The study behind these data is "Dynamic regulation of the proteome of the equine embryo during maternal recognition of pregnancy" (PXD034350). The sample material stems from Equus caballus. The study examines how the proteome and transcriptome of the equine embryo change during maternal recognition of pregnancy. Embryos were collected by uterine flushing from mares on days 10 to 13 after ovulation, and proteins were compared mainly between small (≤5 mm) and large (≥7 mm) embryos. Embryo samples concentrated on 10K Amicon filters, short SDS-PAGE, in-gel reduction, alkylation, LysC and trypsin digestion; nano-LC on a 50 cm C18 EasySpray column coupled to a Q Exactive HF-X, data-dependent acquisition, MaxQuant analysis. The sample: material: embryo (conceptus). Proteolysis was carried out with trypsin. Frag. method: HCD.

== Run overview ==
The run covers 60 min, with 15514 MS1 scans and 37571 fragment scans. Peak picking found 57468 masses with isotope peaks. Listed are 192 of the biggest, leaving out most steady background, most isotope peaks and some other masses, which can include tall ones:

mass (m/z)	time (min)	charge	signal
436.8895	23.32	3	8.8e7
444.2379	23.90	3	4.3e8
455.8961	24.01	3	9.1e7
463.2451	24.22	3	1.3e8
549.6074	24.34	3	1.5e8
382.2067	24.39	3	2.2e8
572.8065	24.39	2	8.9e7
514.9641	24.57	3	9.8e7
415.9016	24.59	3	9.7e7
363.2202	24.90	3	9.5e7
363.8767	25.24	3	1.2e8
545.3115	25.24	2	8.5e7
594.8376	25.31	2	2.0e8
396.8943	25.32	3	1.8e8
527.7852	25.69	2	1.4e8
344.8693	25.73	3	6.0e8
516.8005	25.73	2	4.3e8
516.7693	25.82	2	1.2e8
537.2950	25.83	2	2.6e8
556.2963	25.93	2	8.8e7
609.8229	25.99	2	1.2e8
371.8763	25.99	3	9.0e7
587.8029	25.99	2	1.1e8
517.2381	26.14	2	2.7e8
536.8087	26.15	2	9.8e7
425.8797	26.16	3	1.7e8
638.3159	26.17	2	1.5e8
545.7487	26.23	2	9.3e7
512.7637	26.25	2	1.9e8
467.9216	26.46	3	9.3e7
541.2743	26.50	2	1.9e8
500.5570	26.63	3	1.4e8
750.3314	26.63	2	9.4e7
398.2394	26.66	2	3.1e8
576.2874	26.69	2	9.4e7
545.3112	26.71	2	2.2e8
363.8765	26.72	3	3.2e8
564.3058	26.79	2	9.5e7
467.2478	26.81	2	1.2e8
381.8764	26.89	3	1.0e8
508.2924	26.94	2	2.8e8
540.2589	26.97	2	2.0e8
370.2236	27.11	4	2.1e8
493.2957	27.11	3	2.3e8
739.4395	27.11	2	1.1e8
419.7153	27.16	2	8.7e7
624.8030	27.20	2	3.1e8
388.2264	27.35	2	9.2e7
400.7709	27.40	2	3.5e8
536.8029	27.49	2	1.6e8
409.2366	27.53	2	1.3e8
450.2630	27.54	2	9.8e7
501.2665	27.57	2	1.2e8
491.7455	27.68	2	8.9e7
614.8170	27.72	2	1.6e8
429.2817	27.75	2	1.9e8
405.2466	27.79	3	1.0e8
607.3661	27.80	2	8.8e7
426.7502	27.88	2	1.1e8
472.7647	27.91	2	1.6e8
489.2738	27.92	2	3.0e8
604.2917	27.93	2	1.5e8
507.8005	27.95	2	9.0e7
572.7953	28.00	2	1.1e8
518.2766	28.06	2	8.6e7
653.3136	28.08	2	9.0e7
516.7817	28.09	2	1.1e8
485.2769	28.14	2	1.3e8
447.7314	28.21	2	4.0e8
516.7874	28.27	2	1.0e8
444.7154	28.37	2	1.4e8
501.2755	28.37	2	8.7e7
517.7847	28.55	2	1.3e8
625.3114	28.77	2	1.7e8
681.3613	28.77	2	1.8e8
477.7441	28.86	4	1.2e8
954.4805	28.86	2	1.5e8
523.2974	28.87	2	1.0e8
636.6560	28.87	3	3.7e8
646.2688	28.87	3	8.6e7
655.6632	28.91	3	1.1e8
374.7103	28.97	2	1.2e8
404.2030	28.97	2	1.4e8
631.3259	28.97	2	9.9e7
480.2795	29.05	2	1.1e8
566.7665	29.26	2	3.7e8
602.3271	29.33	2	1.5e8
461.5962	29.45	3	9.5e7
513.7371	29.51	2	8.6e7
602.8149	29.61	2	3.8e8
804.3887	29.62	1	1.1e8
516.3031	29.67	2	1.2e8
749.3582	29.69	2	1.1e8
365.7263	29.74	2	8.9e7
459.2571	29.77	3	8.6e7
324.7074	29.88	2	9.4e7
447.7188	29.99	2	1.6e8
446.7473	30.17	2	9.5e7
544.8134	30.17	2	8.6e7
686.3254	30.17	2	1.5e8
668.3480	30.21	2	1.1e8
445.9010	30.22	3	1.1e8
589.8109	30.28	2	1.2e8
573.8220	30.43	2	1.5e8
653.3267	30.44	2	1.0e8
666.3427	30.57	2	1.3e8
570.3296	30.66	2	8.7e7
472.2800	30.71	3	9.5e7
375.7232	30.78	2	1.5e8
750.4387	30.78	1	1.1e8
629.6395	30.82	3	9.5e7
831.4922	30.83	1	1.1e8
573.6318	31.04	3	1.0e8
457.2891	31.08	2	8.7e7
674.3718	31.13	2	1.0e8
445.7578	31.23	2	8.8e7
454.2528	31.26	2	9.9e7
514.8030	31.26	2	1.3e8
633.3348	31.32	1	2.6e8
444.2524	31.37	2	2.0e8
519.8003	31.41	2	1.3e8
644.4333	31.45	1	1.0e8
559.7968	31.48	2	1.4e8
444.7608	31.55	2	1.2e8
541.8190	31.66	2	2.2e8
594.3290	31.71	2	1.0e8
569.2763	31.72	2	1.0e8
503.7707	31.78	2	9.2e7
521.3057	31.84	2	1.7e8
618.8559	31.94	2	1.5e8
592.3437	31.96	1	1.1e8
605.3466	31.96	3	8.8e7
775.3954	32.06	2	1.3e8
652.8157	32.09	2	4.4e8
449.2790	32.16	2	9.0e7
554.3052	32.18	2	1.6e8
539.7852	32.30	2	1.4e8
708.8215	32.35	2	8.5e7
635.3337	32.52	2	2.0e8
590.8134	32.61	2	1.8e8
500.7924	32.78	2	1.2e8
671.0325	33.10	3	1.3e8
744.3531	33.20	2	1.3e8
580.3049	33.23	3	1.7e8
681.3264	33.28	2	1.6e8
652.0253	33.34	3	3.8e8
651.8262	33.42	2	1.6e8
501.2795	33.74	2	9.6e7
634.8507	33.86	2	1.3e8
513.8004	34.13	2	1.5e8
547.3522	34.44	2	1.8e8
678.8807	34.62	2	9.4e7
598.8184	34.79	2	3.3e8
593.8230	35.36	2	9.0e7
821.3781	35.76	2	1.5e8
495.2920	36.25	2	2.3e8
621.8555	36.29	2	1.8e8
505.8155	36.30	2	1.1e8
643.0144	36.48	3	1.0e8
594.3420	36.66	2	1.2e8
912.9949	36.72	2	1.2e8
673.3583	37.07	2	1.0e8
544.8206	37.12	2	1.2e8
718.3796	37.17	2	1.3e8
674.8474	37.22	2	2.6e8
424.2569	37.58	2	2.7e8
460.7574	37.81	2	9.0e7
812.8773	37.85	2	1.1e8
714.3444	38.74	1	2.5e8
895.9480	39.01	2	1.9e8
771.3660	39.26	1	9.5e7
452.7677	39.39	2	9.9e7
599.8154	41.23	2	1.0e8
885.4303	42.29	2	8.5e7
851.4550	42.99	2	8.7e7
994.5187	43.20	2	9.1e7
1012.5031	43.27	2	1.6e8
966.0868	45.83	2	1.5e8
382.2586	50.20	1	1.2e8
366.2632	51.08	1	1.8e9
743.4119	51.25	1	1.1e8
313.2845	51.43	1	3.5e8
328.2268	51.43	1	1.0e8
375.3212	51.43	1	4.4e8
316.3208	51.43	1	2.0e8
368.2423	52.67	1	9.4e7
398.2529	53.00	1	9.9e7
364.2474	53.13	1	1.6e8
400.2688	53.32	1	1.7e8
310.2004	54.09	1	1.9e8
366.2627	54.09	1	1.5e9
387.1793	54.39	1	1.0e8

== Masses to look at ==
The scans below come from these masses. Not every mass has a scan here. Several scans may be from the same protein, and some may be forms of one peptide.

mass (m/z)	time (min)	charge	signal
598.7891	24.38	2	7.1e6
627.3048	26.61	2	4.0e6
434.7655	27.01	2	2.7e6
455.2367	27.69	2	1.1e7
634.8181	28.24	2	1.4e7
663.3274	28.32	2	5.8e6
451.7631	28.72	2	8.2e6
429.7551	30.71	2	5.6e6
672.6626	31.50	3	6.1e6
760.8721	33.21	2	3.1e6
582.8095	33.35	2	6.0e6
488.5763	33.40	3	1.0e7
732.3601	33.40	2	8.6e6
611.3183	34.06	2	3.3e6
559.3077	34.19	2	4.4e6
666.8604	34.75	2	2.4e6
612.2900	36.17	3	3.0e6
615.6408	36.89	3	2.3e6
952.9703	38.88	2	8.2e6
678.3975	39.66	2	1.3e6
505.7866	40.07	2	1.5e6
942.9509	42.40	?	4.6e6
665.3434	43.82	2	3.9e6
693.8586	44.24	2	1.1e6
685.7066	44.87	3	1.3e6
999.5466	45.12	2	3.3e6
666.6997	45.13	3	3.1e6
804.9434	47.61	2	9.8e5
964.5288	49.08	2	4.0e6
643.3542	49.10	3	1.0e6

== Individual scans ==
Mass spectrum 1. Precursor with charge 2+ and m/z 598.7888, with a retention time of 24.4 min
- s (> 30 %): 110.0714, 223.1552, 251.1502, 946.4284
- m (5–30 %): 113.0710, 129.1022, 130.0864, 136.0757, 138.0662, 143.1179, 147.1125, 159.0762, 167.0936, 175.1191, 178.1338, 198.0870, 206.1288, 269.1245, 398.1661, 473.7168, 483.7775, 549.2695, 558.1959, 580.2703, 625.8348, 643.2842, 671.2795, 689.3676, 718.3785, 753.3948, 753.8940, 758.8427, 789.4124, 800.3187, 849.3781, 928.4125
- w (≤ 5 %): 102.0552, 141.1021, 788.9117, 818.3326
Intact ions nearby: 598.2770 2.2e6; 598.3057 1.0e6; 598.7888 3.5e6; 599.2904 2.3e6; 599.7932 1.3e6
Best match: HLPGNEC(+57.02)IEK
Probability: 0.90
From: Arginine--tRNA ligase, cytoplasmic (RARS1, A0A9L0SLE7)
Interpreted peaks: 102.0552 -> Imm-E, 110.0714 -> Imm-H, 129.1022 -> y1-18, 130.0864 -> y1-17, 147.1125 -> y1, 223.1552 -> a2, 251.1502 -> b2, 269.1245 -> int(PGN), 398.1661 -> int(PGNE), 473.7168 -> y8^2, 549.2695 -> y4, 558.1959 -> int(PGNEC(+57.02)), 671.2795 -> int(PGNEC(+57.02)I), 849.3781 -> y7, 928.4125 -> y8-18, 946.4284 -> y8

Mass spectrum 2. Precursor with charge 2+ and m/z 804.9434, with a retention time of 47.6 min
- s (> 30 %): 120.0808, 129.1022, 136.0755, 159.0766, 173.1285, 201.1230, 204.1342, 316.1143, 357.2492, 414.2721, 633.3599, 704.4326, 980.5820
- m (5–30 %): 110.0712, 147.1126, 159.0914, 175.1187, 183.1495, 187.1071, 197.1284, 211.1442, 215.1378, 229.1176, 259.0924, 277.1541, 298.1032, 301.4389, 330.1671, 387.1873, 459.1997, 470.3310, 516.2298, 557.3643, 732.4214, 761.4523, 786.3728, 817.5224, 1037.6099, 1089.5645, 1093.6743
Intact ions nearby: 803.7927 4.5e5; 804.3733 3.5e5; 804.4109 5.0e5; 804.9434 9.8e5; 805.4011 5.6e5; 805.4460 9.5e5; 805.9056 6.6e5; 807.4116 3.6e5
Best match: SLE(+57.02)EIYLFSLPIK
Probability: 0.45
Next best: SLEE(+57.02)IYLFSLPIK - 0.30; another sequence or form - 0.25
From: Small ribosomal subunit protein uS5 (RPS2, A0A5F5Q172), if the peptide is right
Interpreted peaks (top candidate): 120.0808 -> Imm-F, 129.1022 -> y1-18, 136.0755 -> Imm-Y, 147.1126 -> y1, 173.1285 -> a2, 183.1495 -> int(LP-28), 201.1230 -> b2, 211.1442 -> int(LP), 277.1541 -> int(IY), 298.1032 -> int(E(+57.02)E-18), 316.1143 -> int(E(+57.02)E), 357.2492 -> y3, 387.1873 -> b3, 470.3310 -> y4, 516.2298 -> b4, 557.3643 -> y5, 704.4326 -> y6, 817.5224 -> y7, 980.5820 -> y8, 1093.6743 -> y9

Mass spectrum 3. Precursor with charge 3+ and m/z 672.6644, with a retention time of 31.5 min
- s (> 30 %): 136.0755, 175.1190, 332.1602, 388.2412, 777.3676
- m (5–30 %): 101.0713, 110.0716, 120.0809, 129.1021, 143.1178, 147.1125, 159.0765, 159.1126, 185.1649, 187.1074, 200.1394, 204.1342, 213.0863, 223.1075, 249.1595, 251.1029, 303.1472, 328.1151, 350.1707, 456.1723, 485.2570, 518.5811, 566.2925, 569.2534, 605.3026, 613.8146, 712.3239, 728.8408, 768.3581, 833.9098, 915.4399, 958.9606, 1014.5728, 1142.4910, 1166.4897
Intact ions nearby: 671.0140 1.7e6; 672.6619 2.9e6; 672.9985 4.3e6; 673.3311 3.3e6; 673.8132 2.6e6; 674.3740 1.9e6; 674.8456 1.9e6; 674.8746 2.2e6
Best match: VSYIPDDQIAQGPEN(+0.98)GRR
Probability: 0.80
Next best: another sequence or form - 0.20
From: Insulin-like growth factor 2 mRNA-binding protein 1 (IGF2BP1, A0A3Q2GZQ1), if the peptide is right
Interpreted peaks: 101.0713 -> Imm-Q, 136.0755 -> Imm-Y, 159.1126 -> a2, 175.1190 -> y1, 187.1074 -> b2, 213.0863 -> int(PD), 223.1075 -> int(SY-28), 251.1029 -> int(SY), 328.1151 -> int(PDD), 332.1602 -> b3-18, 350.1707 -> b3, 388.2412 -> y3, 456.1723 -> int(PDDQ), 485.2570 -> y4-18, 569.2534 -> int(PDDQI), 605.3026 -> y11-17^2, 613.8146 -> y11^2, 728.8408 -> y13^2, 768.3581 -> y14-18^2, 777.3676 -> y14^2, 833.9098 -> y15^2, 915.4399 -> y16^2, 958.9606 -> y17^2

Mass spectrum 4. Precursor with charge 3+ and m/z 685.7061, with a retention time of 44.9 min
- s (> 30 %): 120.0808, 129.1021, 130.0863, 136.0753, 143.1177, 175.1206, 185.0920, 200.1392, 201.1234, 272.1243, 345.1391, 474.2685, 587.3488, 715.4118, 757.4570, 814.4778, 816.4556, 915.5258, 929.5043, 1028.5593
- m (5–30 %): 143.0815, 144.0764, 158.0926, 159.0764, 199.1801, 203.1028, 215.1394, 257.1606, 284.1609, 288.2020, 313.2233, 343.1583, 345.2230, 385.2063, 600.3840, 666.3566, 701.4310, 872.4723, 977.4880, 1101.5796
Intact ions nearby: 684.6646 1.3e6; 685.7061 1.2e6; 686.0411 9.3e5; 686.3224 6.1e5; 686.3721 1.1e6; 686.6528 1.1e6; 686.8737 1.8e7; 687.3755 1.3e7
Best match: AAELIANSLATAGDGLIE(+57.02)LR
Probability: 0.75
Next best: another sequence or form - 0.25
From: Prohibitin (PHB1, A0A3Q2H5B0), if the peptide is right
Interpreted peaks: 143.0815 -> b2, 158.0926 -> y1-17, 175.1206 -> y1, 272.1243 -> b3, 288.2020 -> y2, 343.1583 -> int(GDGL), 345.1391 -> int(TAGD), 385.2063 -> b4, 474.2685 -> y3, 587.3488 -> y4, 666.3566 -> b7-17, 757.4570 -> y6, 872.4723 -> y7, 929.5043 -> y8, 1101.5796 -> y10

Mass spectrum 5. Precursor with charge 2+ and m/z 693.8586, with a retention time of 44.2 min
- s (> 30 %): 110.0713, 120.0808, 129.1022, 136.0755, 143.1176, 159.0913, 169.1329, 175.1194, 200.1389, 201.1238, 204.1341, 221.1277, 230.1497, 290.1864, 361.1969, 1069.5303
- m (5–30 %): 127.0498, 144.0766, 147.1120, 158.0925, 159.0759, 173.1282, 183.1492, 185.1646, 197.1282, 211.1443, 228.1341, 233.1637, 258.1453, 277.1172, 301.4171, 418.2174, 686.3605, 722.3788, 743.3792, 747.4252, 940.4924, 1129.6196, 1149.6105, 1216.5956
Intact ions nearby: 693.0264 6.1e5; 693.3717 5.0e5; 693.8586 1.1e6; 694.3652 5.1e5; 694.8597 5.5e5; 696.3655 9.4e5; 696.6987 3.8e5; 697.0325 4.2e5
Best match: (+57.02)-LFEFAGYDVLR
Probability: 0.85
Next best: another sequence or form - 0.15
From: Arginine--tRNA ligase, cytoplasmic (RARS1, A0A9L0SLE7)
Interpreted peaks: 120.0808 -> Imm-F, 136.0755 -> Imm-Y, 143.1176 -> a1, 158.0925 -> y1-17, 175.1194 -> y1, 290.1864 -> a2, 722.3788 -> y6, 940.4924 -> y8, 1069.5303 -> y9, 1216.5956 -> y10

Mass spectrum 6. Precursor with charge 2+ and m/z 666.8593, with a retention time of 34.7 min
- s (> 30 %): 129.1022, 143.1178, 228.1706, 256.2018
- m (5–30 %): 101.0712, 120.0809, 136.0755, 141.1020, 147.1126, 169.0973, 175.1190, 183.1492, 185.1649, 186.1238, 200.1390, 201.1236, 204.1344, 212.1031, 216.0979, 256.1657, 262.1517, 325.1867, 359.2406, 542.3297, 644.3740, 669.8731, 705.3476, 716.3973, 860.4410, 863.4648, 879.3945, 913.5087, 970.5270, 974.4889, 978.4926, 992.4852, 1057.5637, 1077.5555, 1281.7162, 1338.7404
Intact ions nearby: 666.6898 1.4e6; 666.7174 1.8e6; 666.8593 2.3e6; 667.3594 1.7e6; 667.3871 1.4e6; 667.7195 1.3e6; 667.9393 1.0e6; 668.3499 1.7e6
Best match: (+57.02)-VVVDFSSPNIAK
Probability: 0.65
Next best: another sequence or form - 0.35
From: Arginine--tRNA ligase, cytoplasmic (RARS1, A0A9L0SLE7), if the peptide is right
Interpreted peaks: 120.0809 -> Imm-F, 129.1022 -> a1, 147.1126 -> y1, 200.1390 -> y2-18, 201.1236 -> y2-17, 212.1031 -> int(PN), 228.1706 -> a2, 256.1657 -> b2, 325.1867 -> int(PNI), 542.3297 -> y5, 716.3973 -> y7, 863.4648 -> y8, 978.4926 -> y9, 1077.5555 -> y10

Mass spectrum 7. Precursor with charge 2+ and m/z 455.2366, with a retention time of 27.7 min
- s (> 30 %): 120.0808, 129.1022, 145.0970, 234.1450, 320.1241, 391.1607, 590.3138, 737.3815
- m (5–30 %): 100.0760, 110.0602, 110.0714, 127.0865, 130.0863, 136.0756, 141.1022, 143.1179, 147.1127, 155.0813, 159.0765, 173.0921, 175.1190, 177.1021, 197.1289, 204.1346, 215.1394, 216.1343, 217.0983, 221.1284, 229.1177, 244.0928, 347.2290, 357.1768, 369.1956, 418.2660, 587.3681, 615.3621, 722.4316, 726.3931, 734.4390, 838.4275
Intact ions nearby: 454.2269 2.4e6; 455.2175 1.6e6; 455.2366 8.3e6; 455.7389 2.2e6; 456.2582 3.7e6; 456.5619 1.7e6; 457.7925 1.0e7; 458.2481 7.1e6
Best match: ATFD(+57.02)AISK
Probability: 0.90
From: Small ribosomal subunit protein uS5 (RPS2, A0A5F5Q172)
Interpreted peaks: 120.0808 -> Imm-F, 129.1022 -> y1-18, 130.0863 -> y1-17, 145.0970 -> a2, 147.1127 -> y1, 155.0813 -> b2-18, 173.0921 -> b2, 216.1343 -> y2-18, 234.1450 -> y2, 244.0928 -> int(D(+57.02)A), 320.1241 -> int(FD(+57.02)), 347.2290 -> y3, 357.1768 -> int(D(+57.02)AI), 369.1956 -> y6^2, 391.1607 -> int(FD(+57.02)A), 418.2660 -> y4, 590.3138 -> y5, 737.3815 -> y6, 838.4275 -> y7

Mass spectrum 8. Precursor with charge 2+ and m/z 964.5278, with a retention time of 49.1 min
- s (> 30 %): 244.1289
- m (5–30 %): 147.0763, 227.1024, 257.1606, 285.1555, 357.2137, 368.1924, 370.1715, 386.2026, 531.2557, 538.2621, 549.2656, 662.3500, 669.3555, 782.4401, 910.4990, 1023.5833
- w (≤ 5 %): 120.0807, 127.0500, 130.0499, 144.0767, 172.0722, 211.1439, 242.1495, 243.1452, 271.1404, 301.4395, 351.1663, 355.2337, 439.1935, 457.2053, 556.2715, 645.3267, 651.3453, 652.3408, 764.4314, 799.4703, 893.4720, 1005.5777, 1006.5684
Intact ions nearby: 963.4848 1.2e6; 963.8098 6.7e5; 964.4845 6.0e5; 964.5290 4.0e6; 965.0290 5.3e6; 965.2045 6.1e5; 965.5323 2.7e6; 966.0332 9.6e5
Best match: (+57.02)-NITYLPSGQSVLLQLPQ
Probability: 0.90
From: Prohibitin (PHB1, A0A3Q2H5B0)
Interpreted peaks: 130.0499 -> y1-17, 144.0767 -> a1, 147.0763 -> y1, 172.0722 -> b1, 211.1439 -> int(LP), 227.1024 -> y2-17, 242.1495 -> int(LQ), 244.1289 -> y2, 257.1606 -> a2, 285.1555 -> b2, 355.2337 -> int(LLQ), 357.2137 -> y3, 368.1924 -> b3-18, 370.1715 -> int(PSGQ), 386.2026 -> b3, 457.2053 -> int(PSGQS), 531.2557 -> b4-18, 549.2656 -> b4, 556.2715 -> int(PSGQSV), 645.3267 -> b5-17, 662.3500 -> b5

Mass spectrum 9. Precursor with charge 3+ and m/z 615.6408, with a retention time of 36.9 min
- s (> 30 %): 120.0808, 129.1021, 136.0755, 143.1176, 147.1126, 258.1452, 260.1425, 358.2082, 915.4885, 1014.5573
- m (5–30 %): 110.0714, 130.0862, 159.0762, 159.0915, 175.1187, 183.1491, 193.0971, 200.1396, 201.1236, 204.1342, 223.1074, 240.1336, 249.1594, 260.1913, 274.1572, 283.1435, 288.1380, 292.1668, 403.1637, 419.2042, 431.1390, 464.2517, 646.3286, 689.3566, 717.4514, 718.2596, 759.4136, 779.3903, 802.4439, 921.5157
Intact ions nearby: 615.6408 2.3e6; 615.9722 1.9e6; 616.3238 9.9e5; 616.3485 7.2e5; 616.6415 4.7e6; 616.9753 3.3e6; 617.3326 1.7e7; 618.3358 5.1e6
Best match: (+43.01)-MLDAEDIVGTLRPDEK
Probability: 0.35
Next best: another sequence or form - 0.65
From: F-actin cross-linking protein (ACTN4, A0A3Q2GVL2), if the peptide is right
Interpreted peaks: 129.1021 -> y1-18, 130.0862 -> y1-17, 147.1126 -> y1, 258.1452 -> y2-18, 260.1425 -> a2, 288.1380 -> b2, 403.1637 -> b3, 431.1390 -> int(DAED), 779.3903 -> y14^2, 915.4885 -> y8, 1014.5573 -> y9

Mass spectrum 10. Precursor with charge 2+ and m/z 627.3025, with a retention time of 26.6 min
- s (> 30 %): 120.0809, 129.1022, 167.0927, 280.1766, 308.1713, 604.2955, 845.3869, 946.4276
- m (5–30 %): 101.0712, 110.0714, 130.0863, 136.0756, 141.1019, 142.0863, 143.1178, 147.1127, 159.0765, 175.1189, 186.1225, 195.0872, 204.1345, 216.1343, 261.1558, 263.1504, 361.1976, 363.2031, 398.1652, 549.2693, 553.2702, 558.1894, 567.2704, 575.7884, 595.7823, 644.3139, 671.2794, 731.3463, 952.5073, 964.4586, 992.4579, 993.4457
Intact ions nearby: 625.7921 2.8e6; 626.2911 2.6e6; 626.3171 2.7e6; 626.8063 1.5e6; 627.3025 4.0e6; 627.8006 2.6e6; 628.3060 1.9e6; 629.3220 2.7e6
Best match: H(+57.02)LPGNEC(+57.02)IEK
Probability: 0.20
Next best: (+57.02)-HLPGNEC(+57.02)IEK - 0.20; another sequence or form - 0.60
From: Arginine--tRNA ligase, cytoplasmic (RARS1, A0A9L0SLE7), if the peptide is right
Interpreted peaks (top candidate): 110.0714 -> Imm-H, 129.1022 -> y1-18, 130.0863 -> y1-17, 147.1127 -> y1, 167.0927 -> a1, 280.1766 -> a2, 308.1713 -> b2, 398.1652 -> int(PGNE), 549.2693 -> y4, 671.2794 -> int(PGNEC(+57.02)I), 946.4276 -> y8

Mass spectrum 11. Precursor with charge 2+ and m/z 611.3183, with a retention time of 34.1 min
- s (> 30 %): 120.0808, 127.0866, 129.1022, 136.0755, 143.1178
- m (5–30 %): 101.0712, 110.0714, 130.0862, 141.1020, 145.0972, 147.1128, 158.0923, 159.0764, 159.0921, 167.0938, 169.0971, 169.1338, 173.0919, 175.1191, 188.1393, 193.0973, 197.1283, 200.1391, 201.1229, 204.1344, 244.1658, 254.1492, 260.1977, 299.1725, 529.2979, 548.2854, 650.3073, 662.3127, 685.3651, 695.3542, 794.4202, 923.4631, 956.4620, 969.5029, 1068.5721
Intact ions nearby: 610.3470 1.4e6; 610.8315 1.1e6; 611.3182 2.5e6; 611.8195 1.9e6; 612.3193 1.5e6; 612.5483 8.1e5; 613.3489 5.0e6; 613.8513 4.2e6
Best match: (+57.02)-LQEVFGC(+57.02)AIK
Probability: 0.75
Next best: another sequence or form - 0.25
From: Arginine--tRNA ligase, cytoplasmic (RARS1, A0A9L0SLE7), if the peptide is right
Interpreted peaks: 101.0712 -> Imm-Q, 120.0808 -> Imm-F, 129.1022 -> y1-18, 130.0862 -> y1-17, 143.1178 -> a1, 147.1128 -> y1, 260.1977 -> y2, 299.1725 -> b2, 548.2854 -> y5, 695.3542 -> y6, 794.4202 -> y7, 923.4631 -> y8

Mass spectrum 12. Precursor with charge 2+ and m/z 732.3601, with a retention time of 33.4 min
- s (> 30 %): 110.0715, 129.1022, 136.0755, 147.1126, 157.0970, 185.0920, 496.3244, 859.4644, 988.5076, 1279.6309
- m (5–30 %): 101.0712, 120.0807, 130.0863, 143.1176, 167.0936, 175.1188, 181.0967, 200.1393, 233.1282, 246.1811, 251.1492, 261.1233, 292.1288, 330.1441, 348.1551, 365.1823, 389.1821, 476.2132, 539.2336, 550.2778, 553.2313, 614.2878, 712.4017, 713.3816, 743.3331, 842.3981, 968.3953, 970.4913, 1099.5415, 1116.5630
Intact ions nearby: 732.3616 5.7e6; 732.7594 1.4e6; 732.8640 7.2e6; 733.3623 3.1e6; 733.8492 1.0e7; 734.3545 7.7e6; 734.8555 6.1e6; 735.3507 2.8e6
Best match: SPYQEFTDHLVK
Probability: 0.99
From: Small ribosomal subunit protein uS5 (RPS2, A0A5F5Q172)
Interpreted peaks: 101.0712 -> Imm-Q, 110.0715 -> Imm-H, 120.0807 -> Imm-F, 129.1022 -> y1-18, 130.0863 -> y1-17, 136.0755 -> Imm-Y, 147.1126 -> y1, 157.0970 -> a2, 185.0920 -> b2, 233.1282 -> int(PY-28), 246.1811 -> y2, 251.1492 -> int(HL), 261.1233 -> int(PY), 292.1288 -> int(YQ), 330.1441 -> b3-18, 348.1551 -> b3, 389.1821 -> int(PYQ), 476.2132 -> b4, 496.3244 -> y4, 550.2778 -> y9-17^2, 553.2313 -> b9^2, 712.4017 -> y6, 859.4644 -> y7, 968.3953 -> b8, 970.4913 -> y8-18, 988.5076 -> y8, 1099.5415 -> y9-17, 1116.5630 -> y9, 1279.6309 -> y10

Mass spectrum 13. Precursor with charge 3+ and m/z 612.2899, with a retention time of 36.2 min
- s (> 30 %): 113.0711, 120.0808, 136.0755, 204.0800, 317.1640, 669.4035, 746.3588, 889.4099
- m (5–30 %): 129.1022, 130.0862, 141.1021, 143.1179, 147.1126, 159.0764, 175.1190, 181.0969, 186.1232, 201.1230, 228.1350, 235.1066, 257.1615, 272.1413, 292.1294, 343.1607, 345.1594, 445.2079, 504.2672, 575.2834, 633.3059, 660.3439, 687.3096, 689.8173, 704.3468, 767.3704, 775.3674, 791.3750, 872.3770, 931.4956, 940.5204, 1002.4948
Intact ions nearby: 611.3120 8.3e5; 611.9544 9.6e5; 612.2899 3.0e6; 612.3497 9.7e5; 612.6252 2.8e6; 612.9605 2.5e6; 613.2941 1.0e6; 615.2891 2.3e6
Best match: no peptide assigned

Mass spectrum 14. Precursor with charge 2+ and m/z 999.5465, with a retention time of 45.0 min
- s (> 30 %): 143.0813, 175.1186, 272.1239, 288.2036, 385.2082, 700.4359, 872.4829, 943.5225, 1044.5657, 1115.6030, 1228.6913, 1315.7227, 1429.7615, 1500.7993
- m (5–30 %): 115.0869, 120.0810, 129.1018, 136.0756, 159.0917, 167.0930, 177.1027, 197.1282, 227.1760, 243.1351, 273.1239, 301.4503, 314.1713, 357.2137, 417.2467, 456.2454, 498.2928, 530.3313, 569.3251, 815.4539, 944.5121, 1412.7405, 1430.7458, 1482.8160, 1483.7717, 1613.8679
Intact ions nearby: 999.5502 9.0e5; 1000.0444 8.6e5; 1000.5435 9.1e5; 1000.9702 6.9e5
Best match: AAELIANSLATAGDGLIELR
Probability: 0.99
From: Prohibitin (PHB1, A0A3Q2H5B0)
Interpreted peaks: 115.0869 -> a2, 143.0813 -> b2, 175.1186 -> y1, 227.1760 -> int(LI), 243.1351 -> int(EL), 272.1239 -> b3, 288.2036 -> y2, 314.1713 -> int(AEL), 357.2137 -> a4, 385.2082 -> b4, 417.2467 -> y3, 498.2928 -> b5, 530.3313 -> y4, 569.3251 -> b6, 700.4359 -> y6, 815.4539 -> y7, 872.4829 -> y8, 943.5225 -> y9, 1044.5657 -> y10, 1115.6030 -> y11, 1228.6913 -> y12, 1315.7227 -> y13, 1412.7405 -> y14-17, 1429.7615 -> y14, 1483.7717 -> y15-17, 1500.7993 -> y15, 1613.8679 -> y16

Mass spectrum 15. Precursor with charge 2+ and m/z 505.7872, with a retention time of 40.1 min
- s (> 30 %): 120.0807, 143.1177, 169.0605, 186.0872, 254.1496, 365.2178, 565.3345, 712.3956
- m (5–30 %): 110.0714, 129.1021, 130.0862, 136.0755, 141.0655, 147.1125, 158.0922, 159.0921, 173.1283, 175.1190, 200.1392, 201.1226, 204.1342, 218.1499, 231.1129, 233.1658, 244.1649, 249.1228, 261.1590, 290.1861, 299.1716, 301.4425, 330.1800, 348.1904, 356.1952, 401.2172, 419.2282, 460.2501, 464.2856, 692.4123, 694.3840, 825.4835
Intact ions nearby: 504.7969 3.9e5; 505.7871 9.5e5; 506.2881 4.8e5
Best match: ANIFTVFAK
Probability: 0.99
From: Complex I assembly factor ACAD9, mitochondrial (ACAD9, A0A9L0SIX4)
Interpreted peaks: 120.0807 -> Imm-F, 129.1021 -> y1-18, 130.0862 -> y1-17, 147.1125 -> y1, 158.0922 -> a2, 169.0605 -> b2-17, 186.0872 -> b2, 200.1392 -> y2-18, 201.1226 -> y2-17, 218.1499 -> y2, 231.1129 -> int(FT-18), 233.1658 -> int(IF-28), 249.1228 -> int(FT), 261.1590 -> int(IF), 299.1716 -> b3, 348.1904 -> y3-17, 365.2178 -> y3, 419.2282 -> int(TVFA), 464.2856 -> y4, 565.3345 -> y5, 694.3840 -> y6-18, 712.3956 -> y6, 825.4835 -> y7

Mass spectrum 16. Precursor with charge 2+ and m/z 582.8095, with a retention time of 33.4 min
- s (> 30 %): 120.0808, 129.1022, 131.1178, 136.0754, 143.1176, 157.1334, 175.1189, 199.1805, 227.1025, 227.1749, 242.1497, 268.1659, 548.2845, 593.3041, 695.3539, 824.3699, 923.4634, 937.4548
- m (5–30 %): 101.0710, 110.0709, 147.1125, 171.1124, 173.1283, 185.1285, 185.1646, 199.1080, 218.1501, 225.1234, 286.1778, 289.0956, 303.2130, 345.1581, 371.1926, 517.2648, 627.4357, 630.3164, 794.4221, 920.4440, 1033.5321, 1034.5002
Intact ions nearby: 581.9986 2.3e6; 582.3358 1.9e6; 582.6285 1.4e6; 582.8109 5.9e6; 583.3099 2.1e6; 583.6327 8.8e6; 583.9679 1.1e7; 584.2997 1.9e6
Best match: LQEVFGC(+57.02)AIK
Probability: 0.99
From: Arginine--tRNA ligase, cytoplasmic (RARS1, A0A9L0SLE7)
Interpreted peaks: 101.0710 -> Imm-Q, 120.0808 -> Imm-F, 129.1022 -> y1-18, 147.1125 -> y1, 225.1234 -> b2-17, 242.1497 -> b2, 289.0956 -> int(GC(+57.02)A), 345.1581 -> int(C(+57.02)AI), 371.1926 -> b3, 517.2648 -> y9-18^2, 548.2845 -> y5, 695.3539 -> y6, 794.4221 -> y7, 923.4634 -> y8, 1034.5002 -> y9-17

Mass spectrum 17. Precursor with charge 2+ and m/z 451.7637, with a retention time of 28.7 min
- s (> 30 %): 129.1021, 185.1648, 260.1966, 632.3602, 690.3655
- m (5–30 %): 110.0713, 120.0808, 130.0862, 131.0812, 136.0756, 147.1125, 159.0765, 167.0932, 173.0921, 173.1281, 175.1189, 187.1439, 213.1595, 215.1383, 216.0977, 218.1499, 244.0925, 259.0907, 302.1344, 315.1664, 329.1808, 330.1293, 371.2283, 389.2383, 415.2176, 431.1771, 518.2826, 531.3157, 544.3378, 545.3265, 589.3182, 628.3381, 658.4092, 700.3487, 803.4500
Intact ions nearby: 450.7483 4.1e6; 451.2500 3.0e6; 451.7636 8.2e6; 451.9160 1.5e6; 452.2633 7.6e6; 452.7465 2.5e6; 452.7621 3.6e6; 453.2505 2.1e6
Best match: VLTAEELK
Probability: 0.99
From: Arginine--tRNA ligase, cytoplasmic (RARS1, A0A9L0SLE7)
Interpreted peaks: 129.1021 -> y1-18, 130.0862 -> y1-17, 147.1125 -> y1, 173.0921 -> int(TA), 185.1648 -> a2, 187.1439 -> int(LT-28), 213.1595 -> b2, 215.1383 -> int(LT), 259.0907 -> int(EE), 260.1966 -> y2, 302.1344 -> int(TAE), 330.1293 -> int(AEE), 371.2283 -> y3-18, 389.2383 -> y3, 415.2176 -> int(LTAE), 431.1771 -> int(TAEE), 518.2826 -> y4, 589.3182 -> y5, 690.3655 -> y6, 803.4500 -> y7

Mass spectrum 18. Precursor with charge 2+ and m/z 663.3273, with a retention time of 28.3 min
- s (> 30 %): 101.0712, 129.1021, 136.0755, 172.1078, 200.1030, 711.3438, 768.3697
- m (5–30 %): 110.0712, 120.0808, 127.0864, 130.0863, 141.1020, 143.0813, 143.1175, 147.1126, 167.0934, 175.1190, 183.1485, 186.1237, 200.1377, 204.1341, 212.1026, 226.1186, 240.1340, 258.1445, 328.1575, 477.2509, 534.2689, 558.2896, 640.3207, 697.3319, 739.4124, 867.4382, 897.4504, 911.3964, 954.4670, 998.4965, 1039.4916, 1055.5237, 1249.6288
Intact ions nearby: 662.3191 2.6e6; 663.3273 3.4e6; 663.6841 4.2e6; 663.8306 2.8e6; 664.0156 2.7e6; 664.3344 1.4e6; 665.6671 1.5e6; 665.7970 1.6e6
Best match: unknown

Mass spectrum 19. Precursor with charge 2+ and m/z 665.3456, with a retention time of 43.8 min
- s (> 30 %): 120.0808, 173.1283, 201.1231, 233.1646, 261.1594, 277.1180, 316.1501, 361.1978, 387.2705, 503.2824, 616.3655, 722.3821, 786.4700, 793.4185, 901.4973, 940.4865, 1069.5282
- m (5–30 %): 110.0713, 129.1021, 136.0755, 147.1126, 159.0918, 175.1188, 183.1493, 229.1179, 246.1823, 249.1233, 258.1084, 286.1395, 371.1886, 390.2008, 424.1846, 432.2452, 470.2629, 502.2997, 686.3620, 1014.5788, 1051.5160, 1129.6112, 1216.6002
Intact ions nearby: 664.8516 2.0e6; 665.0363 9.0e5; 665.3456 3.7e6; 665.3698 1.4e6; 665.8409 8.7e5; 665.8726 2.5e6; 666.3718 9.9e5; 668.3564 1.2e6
Compared with scan 5, this peptide measures about 57.03 Da lighter. The peaks in common include that scan's y1, y6, y8, y9 and y10.
Best match: LFEFAGYDVLR
Probability: 0.99
From: Arginine--tRNA ligase, cytoplasmic (RARS1, A0A9L0SLE7)
Interpreted peaks: 120.0808 -> Imm-F, 136.0755 -> Imm-Y, 175.1188 -> y1, 233.1646 -> a2, 249.1233 -> int(FE-28), 261.1594 -> b2, 277.1180 -> int(FE), 387.2705 -> y3, 390.2008 -> b3, 424.1846 -> int(FEF), 502.2997 -> y4, 722.3821 -> y6, 793.4185 -> y7, 940.4865 -> y8, 1051.5160 -> y9-18, 1069.5282 -> y9, 1216.6002 -> y10

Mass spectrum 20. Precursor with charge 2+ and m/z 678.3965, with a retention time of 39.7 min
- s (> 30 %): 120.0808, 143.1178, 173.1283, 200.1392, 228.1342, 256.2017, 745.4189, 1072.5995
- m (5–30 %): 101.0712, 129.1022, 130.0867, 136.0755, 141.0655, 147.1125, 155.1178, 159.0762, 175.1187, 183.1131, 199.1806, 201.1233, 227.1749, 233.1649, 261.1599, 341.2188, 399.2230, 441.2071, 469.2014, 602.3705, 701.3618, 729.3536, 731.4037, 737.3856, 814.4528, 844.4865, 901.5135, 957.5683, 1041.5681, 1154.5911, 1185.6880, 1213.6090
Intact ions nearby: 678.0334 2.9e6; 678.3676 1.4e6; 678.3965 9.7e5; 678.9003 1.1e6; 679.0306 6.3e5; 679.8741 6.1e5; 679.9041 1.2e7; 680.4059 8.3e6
Best match: (+57.02)-LIDLLEEGLKR
Probability: 0.80
Next best: another sequence or form - 0.20
From: Arginine--tRNA ligase, cytoplasmic (RARS1, A0A9L0SLE7), if the peptide is right
Interpreted peaks: 143.1178 -> a1, 175.1187 -> y1, 256.2017 -> a2, 399.2230 -> b3, 731.4037 -> y6, 844.4865 -> y7, 957.5683 -> y8, 1072.5995 -> y9, 1185.6880 -> y10

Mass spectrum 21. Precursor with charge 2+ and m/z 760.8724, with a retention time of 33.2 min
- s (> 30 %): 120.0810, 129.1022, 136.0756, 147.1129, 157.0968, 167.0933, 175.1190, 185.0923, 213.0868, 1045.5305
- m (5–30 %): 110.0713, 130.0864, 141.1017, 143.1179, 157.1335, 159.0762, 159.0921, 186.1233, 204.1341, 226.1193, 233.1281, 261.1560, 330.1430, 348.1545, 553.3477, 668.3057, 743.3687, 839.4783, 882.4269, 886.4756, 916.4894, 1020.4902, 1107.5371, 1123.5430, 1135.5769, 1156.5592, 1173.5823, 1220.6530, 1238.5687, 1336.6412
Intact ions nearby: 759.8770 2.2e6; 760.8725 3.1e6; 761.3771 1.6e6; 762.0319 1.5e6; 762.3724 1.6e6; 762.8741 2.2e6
Relative to scan 12, the neutral mass is about 57.02 Da heavier. Recurring here: scan 12's b2, b3 and y1. Moved by the same mass: that scan's y4 to 553.3477, y7 to 916.4894, y8 to 1045.5305, y9 to 1173.5823, y10 to 1336.6412.
Best match: SPYQEFTDH(+57.02)LVK
Probability: 0.70
Next best: another sequence or form - 0.30
From: Small ribosomal subunit protein uS5 (RPS2, A0A5F5Q172), if the peptide is right
Interpreted peaks: 110.0713 -> Imm-H, 120.0810 -> Imm-F, 129.1022 -> y1-18, 130.0864 -> y1-17, 136.0756 -> Imm-Y, 147.1129 -> y1, 157.0968 -> a2, 185.0923 -> b2, 330.1430 -> b3-18, 348.1545 -> b3, 553.3477 -> y4, 916.4894 -> y7, 1045.5305 -> y8, 1156.5592 -> y9-17, 1173.5823 -> y9, 1336.6412 -> y10

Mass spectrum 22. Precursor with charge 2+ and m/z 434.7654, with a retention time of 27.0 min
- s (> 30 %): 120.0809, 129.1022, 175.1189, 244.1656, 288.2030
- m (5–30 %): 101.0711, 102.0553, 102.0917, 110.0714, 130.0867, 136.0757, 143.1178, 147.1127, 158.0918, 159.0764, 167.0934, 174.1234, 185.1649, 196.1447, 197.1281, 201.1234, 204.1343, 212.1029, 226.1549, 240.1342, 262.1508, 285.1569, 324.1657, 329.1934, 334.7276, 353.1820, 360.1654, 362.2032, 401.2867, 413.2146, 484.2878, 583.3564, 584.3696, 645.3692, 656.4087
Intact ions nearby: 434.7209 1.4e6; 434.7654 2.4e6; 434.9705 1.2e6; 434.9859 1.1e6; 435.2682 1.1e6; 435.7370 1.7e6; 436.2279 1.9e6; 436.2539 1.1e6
Best match: (+57.02)-VQQLVPK
Probability: 0.30
Next best: another sequence or form - 0.70
From: F-actin cross-linking protein (ACTN4, A0A3Q2GVL2), if the peptide is right
Interpreted peaks: 101.0711 -> Imm-Q, 129.1022 -> a1, 130.0867 -> y1-17, 147.1127 -> y1, 226.1549 -> y2-18, 244.1656 -> y2, 285.1569 -> b2, 413.2146 -> b3

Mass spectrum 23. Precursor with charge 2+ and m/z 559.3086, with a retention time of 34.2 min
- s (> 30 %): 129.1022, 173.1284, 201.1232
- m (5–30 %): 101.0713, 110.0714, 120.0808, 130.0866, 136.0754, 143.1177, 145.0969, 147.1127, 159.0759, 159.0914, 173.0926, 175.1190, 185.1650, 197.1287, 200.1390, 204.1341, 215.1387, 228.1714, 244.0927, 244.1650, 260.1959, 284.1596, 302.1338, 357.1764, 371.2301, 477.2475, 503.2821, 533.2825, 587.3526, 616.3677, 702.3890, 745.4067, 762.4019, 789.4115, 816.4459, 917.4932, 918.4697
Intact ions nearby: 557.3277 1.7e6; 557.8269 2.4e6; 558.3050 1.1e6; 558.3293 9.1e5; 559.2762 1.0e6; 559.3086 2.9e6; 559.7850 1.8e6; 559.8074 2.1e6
Best match: SLTAEIDQLK
Probability: 0.99
From: Arginine--tRNA ligase, cytoplasmic (RARS1, A0A9L0SLE7)
Interpreted peaks: 101.0713 -> Imm-Q, 129.1022 -> y1-18, 130.0866 -> y1-17, 145.0969 -> int(TA-28), 147.1127 -> y1, 173.0926 -> int(TA), 173.1284 -> a2, 197.1287 -> int(LT-18), 201.1232 -> b2, 215.1387 -> int(LT), 244.0927 -> int(DQ), 260.1959 -> y2, 284.1596 -> b3-18, 302.1338 -> int(TAE), 357.1764 -> int(IDQ), 371.2301 -> y3-17, 503.2821 -> y4, 616.3677 -> y5, 745.4067 -> y6, 816.4459 -> y7, 917.4932 -> y8

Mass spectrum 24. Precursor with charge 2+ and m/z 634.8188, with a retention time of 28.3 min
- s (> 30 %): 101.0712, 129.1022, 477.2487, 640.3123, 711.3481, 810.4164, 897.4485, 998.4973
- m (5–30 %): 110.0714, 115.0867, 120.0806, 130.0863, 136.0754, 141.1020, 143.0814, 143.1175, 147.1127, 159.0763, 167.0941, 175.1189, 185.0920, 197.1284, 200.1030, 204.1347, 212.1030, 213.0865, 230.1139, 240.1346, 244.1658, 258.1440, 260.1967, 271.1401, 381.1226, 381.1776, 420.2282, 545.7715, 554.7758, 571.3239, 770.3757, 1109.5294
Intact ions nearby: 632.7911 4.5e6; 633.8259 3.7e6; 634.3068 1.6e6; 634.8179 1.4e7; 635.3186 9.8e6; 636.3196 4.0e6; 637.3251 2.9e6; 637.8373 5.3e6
Best match: AAQTSVAYGC(+57.02)IK
Probability: 0.99
From: Arginine--tRNA ligase, cytoplasmic (RARS1, A0A9L0SLE7)
Interpreted peaks: 101.0712 -> Imm-Q, 115.0867 -> a2, 129.1022 -> y1-18, 130.0863 -> y1-17, 136.0754 -> Imm-Y, 143.0814 -> b2, 147.1127 -> y1, 200.1030 -> int(AQ), 212.1030 -> int(QT-18), 230.1139 -> int(QT), 240.1346 -> int(SVA-18), 258.1440 -> int(SVA), 260.1967 -> y2, 271.1401 -> b3, 381.1226 -> int(YGC(+57.02)), 420.2282 -> y3, 477.2487 -> y4, 554.7758 -> y10-18^2, 640.3123 -> y5, 711.3481 -> y6, 810.4164 -> y7, 897.4485 -> y8, 998.4973 -> y9, 1109.5294 -> y10-17

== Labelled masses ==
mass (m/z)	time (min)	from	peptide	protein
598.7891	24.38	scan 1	HLPGNEC(+57.02)IEK	RARS1
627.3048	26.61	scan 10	H(+57.02)LPGNEC(+57.02)IEK (only a guess)	RARS1, if the peptide is right
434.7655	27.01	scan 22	(+57.02)-VQQLVPK (only a guess)	ACTN4, if the peptide is right
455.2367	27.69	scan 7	ATFD(+57.02)AISK	RPS2
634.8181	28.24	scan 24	AAQTSVAYGC(+57.02)IK	RARS1
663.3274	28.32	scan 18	no label	-
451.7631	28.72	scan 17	VLTAEELK	RARS1
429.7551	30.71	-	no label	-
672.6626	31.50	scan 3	VSYIPDDQIAQGPEN(+0.98)GRR (uncertain)	IGF2BP1, if the peptide is right
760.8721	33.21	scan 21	SPYQEFTDH(+57.02)LVK (uncertain)	RPS2, if the peptide is right
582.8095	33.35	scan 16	LQEVFGC(+57.02)AIK	RARS1
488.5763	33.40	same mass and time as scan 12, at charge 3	SPYQEFTDHLVK	RPS2
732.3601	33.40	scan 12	SPYQEFTDHLVK	RPS2
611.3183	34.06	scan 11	(+57.02)-LQEVFGC(+57.02)AIK (uncertain)	RARS1, if the peptide is right
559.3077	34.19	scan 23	SLTAEIDQLK	RARS1
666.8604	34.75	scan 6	(+57.02)-VVVDFSSPNIAK (uncertain)	RARS1, if the peptide is right
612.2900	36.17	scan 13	no label	-
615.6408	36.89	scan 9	(+43.01)-MLDAEDIVGTLRPDEK (only a guess)	ACTN4, if the peptide is right
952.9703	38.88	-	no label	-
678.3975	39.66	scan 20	(+57.02)-LIDLLEEGLKR (uncertain)	RARS1, if the peptide is right
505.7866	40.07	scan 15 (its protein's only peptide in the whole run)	ANIFTVFAK	ACAD9 (rests on one peptide)
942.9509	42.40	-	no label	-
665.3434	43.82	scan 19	LFEFAGYDVLR	RARS1
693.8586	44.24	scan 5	(+57.02)-LFEFAGYDVLR	RARS1
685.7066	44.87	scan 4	AAELIANSLATAGDGLIE(+57.02)LR (uncertain)	PHB1, if the peptide is right
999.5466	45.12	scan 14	AAELIANSLATAGDGLIELR	PHB1
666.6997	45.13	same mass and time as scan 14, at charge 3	AAELIANSLATAGDGLIELR	PHB1
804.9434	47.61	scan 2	SLE(+57.02)EIYLFSLPIK (only a guess)	RPS2, if the peptide is right
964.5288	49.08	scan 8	(+57.02)-NITYLPSGQSVLLQLPQ	PHB1
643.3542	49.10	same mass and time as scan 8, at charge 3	(+57.02)-NITYLPSGQSVLLQLPQ	PHB1

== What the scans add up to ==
- Scans 1, 5, 16, 17, 19, 23 and 24: 6 peptides of Arginine--tRNA ligase, cytoplasmic (RARS1, A0A9L0SLE7). These scans cover residues 29-38, 86-95, 150-159, 230-240 and 491-510 of its 666 residues. Scans 6, 10, 11 and 20 may belong here too.
- Scans 7 and 12: 2 peptides of Small ribosomal subunit protein uS5 (RPS2, A0A5F5Q172). These scans cover residues 239-246 and 264-275 of its 293 residues. Scans 2 and 21 may belong here too.
- Scans 8 and 14: 2 peptides of Prohibitin (PHB1, A0A3Q2H5B0). These scans cover residues 245-264 and 281-297 of its 297 residues. Scan 4 may belong here too.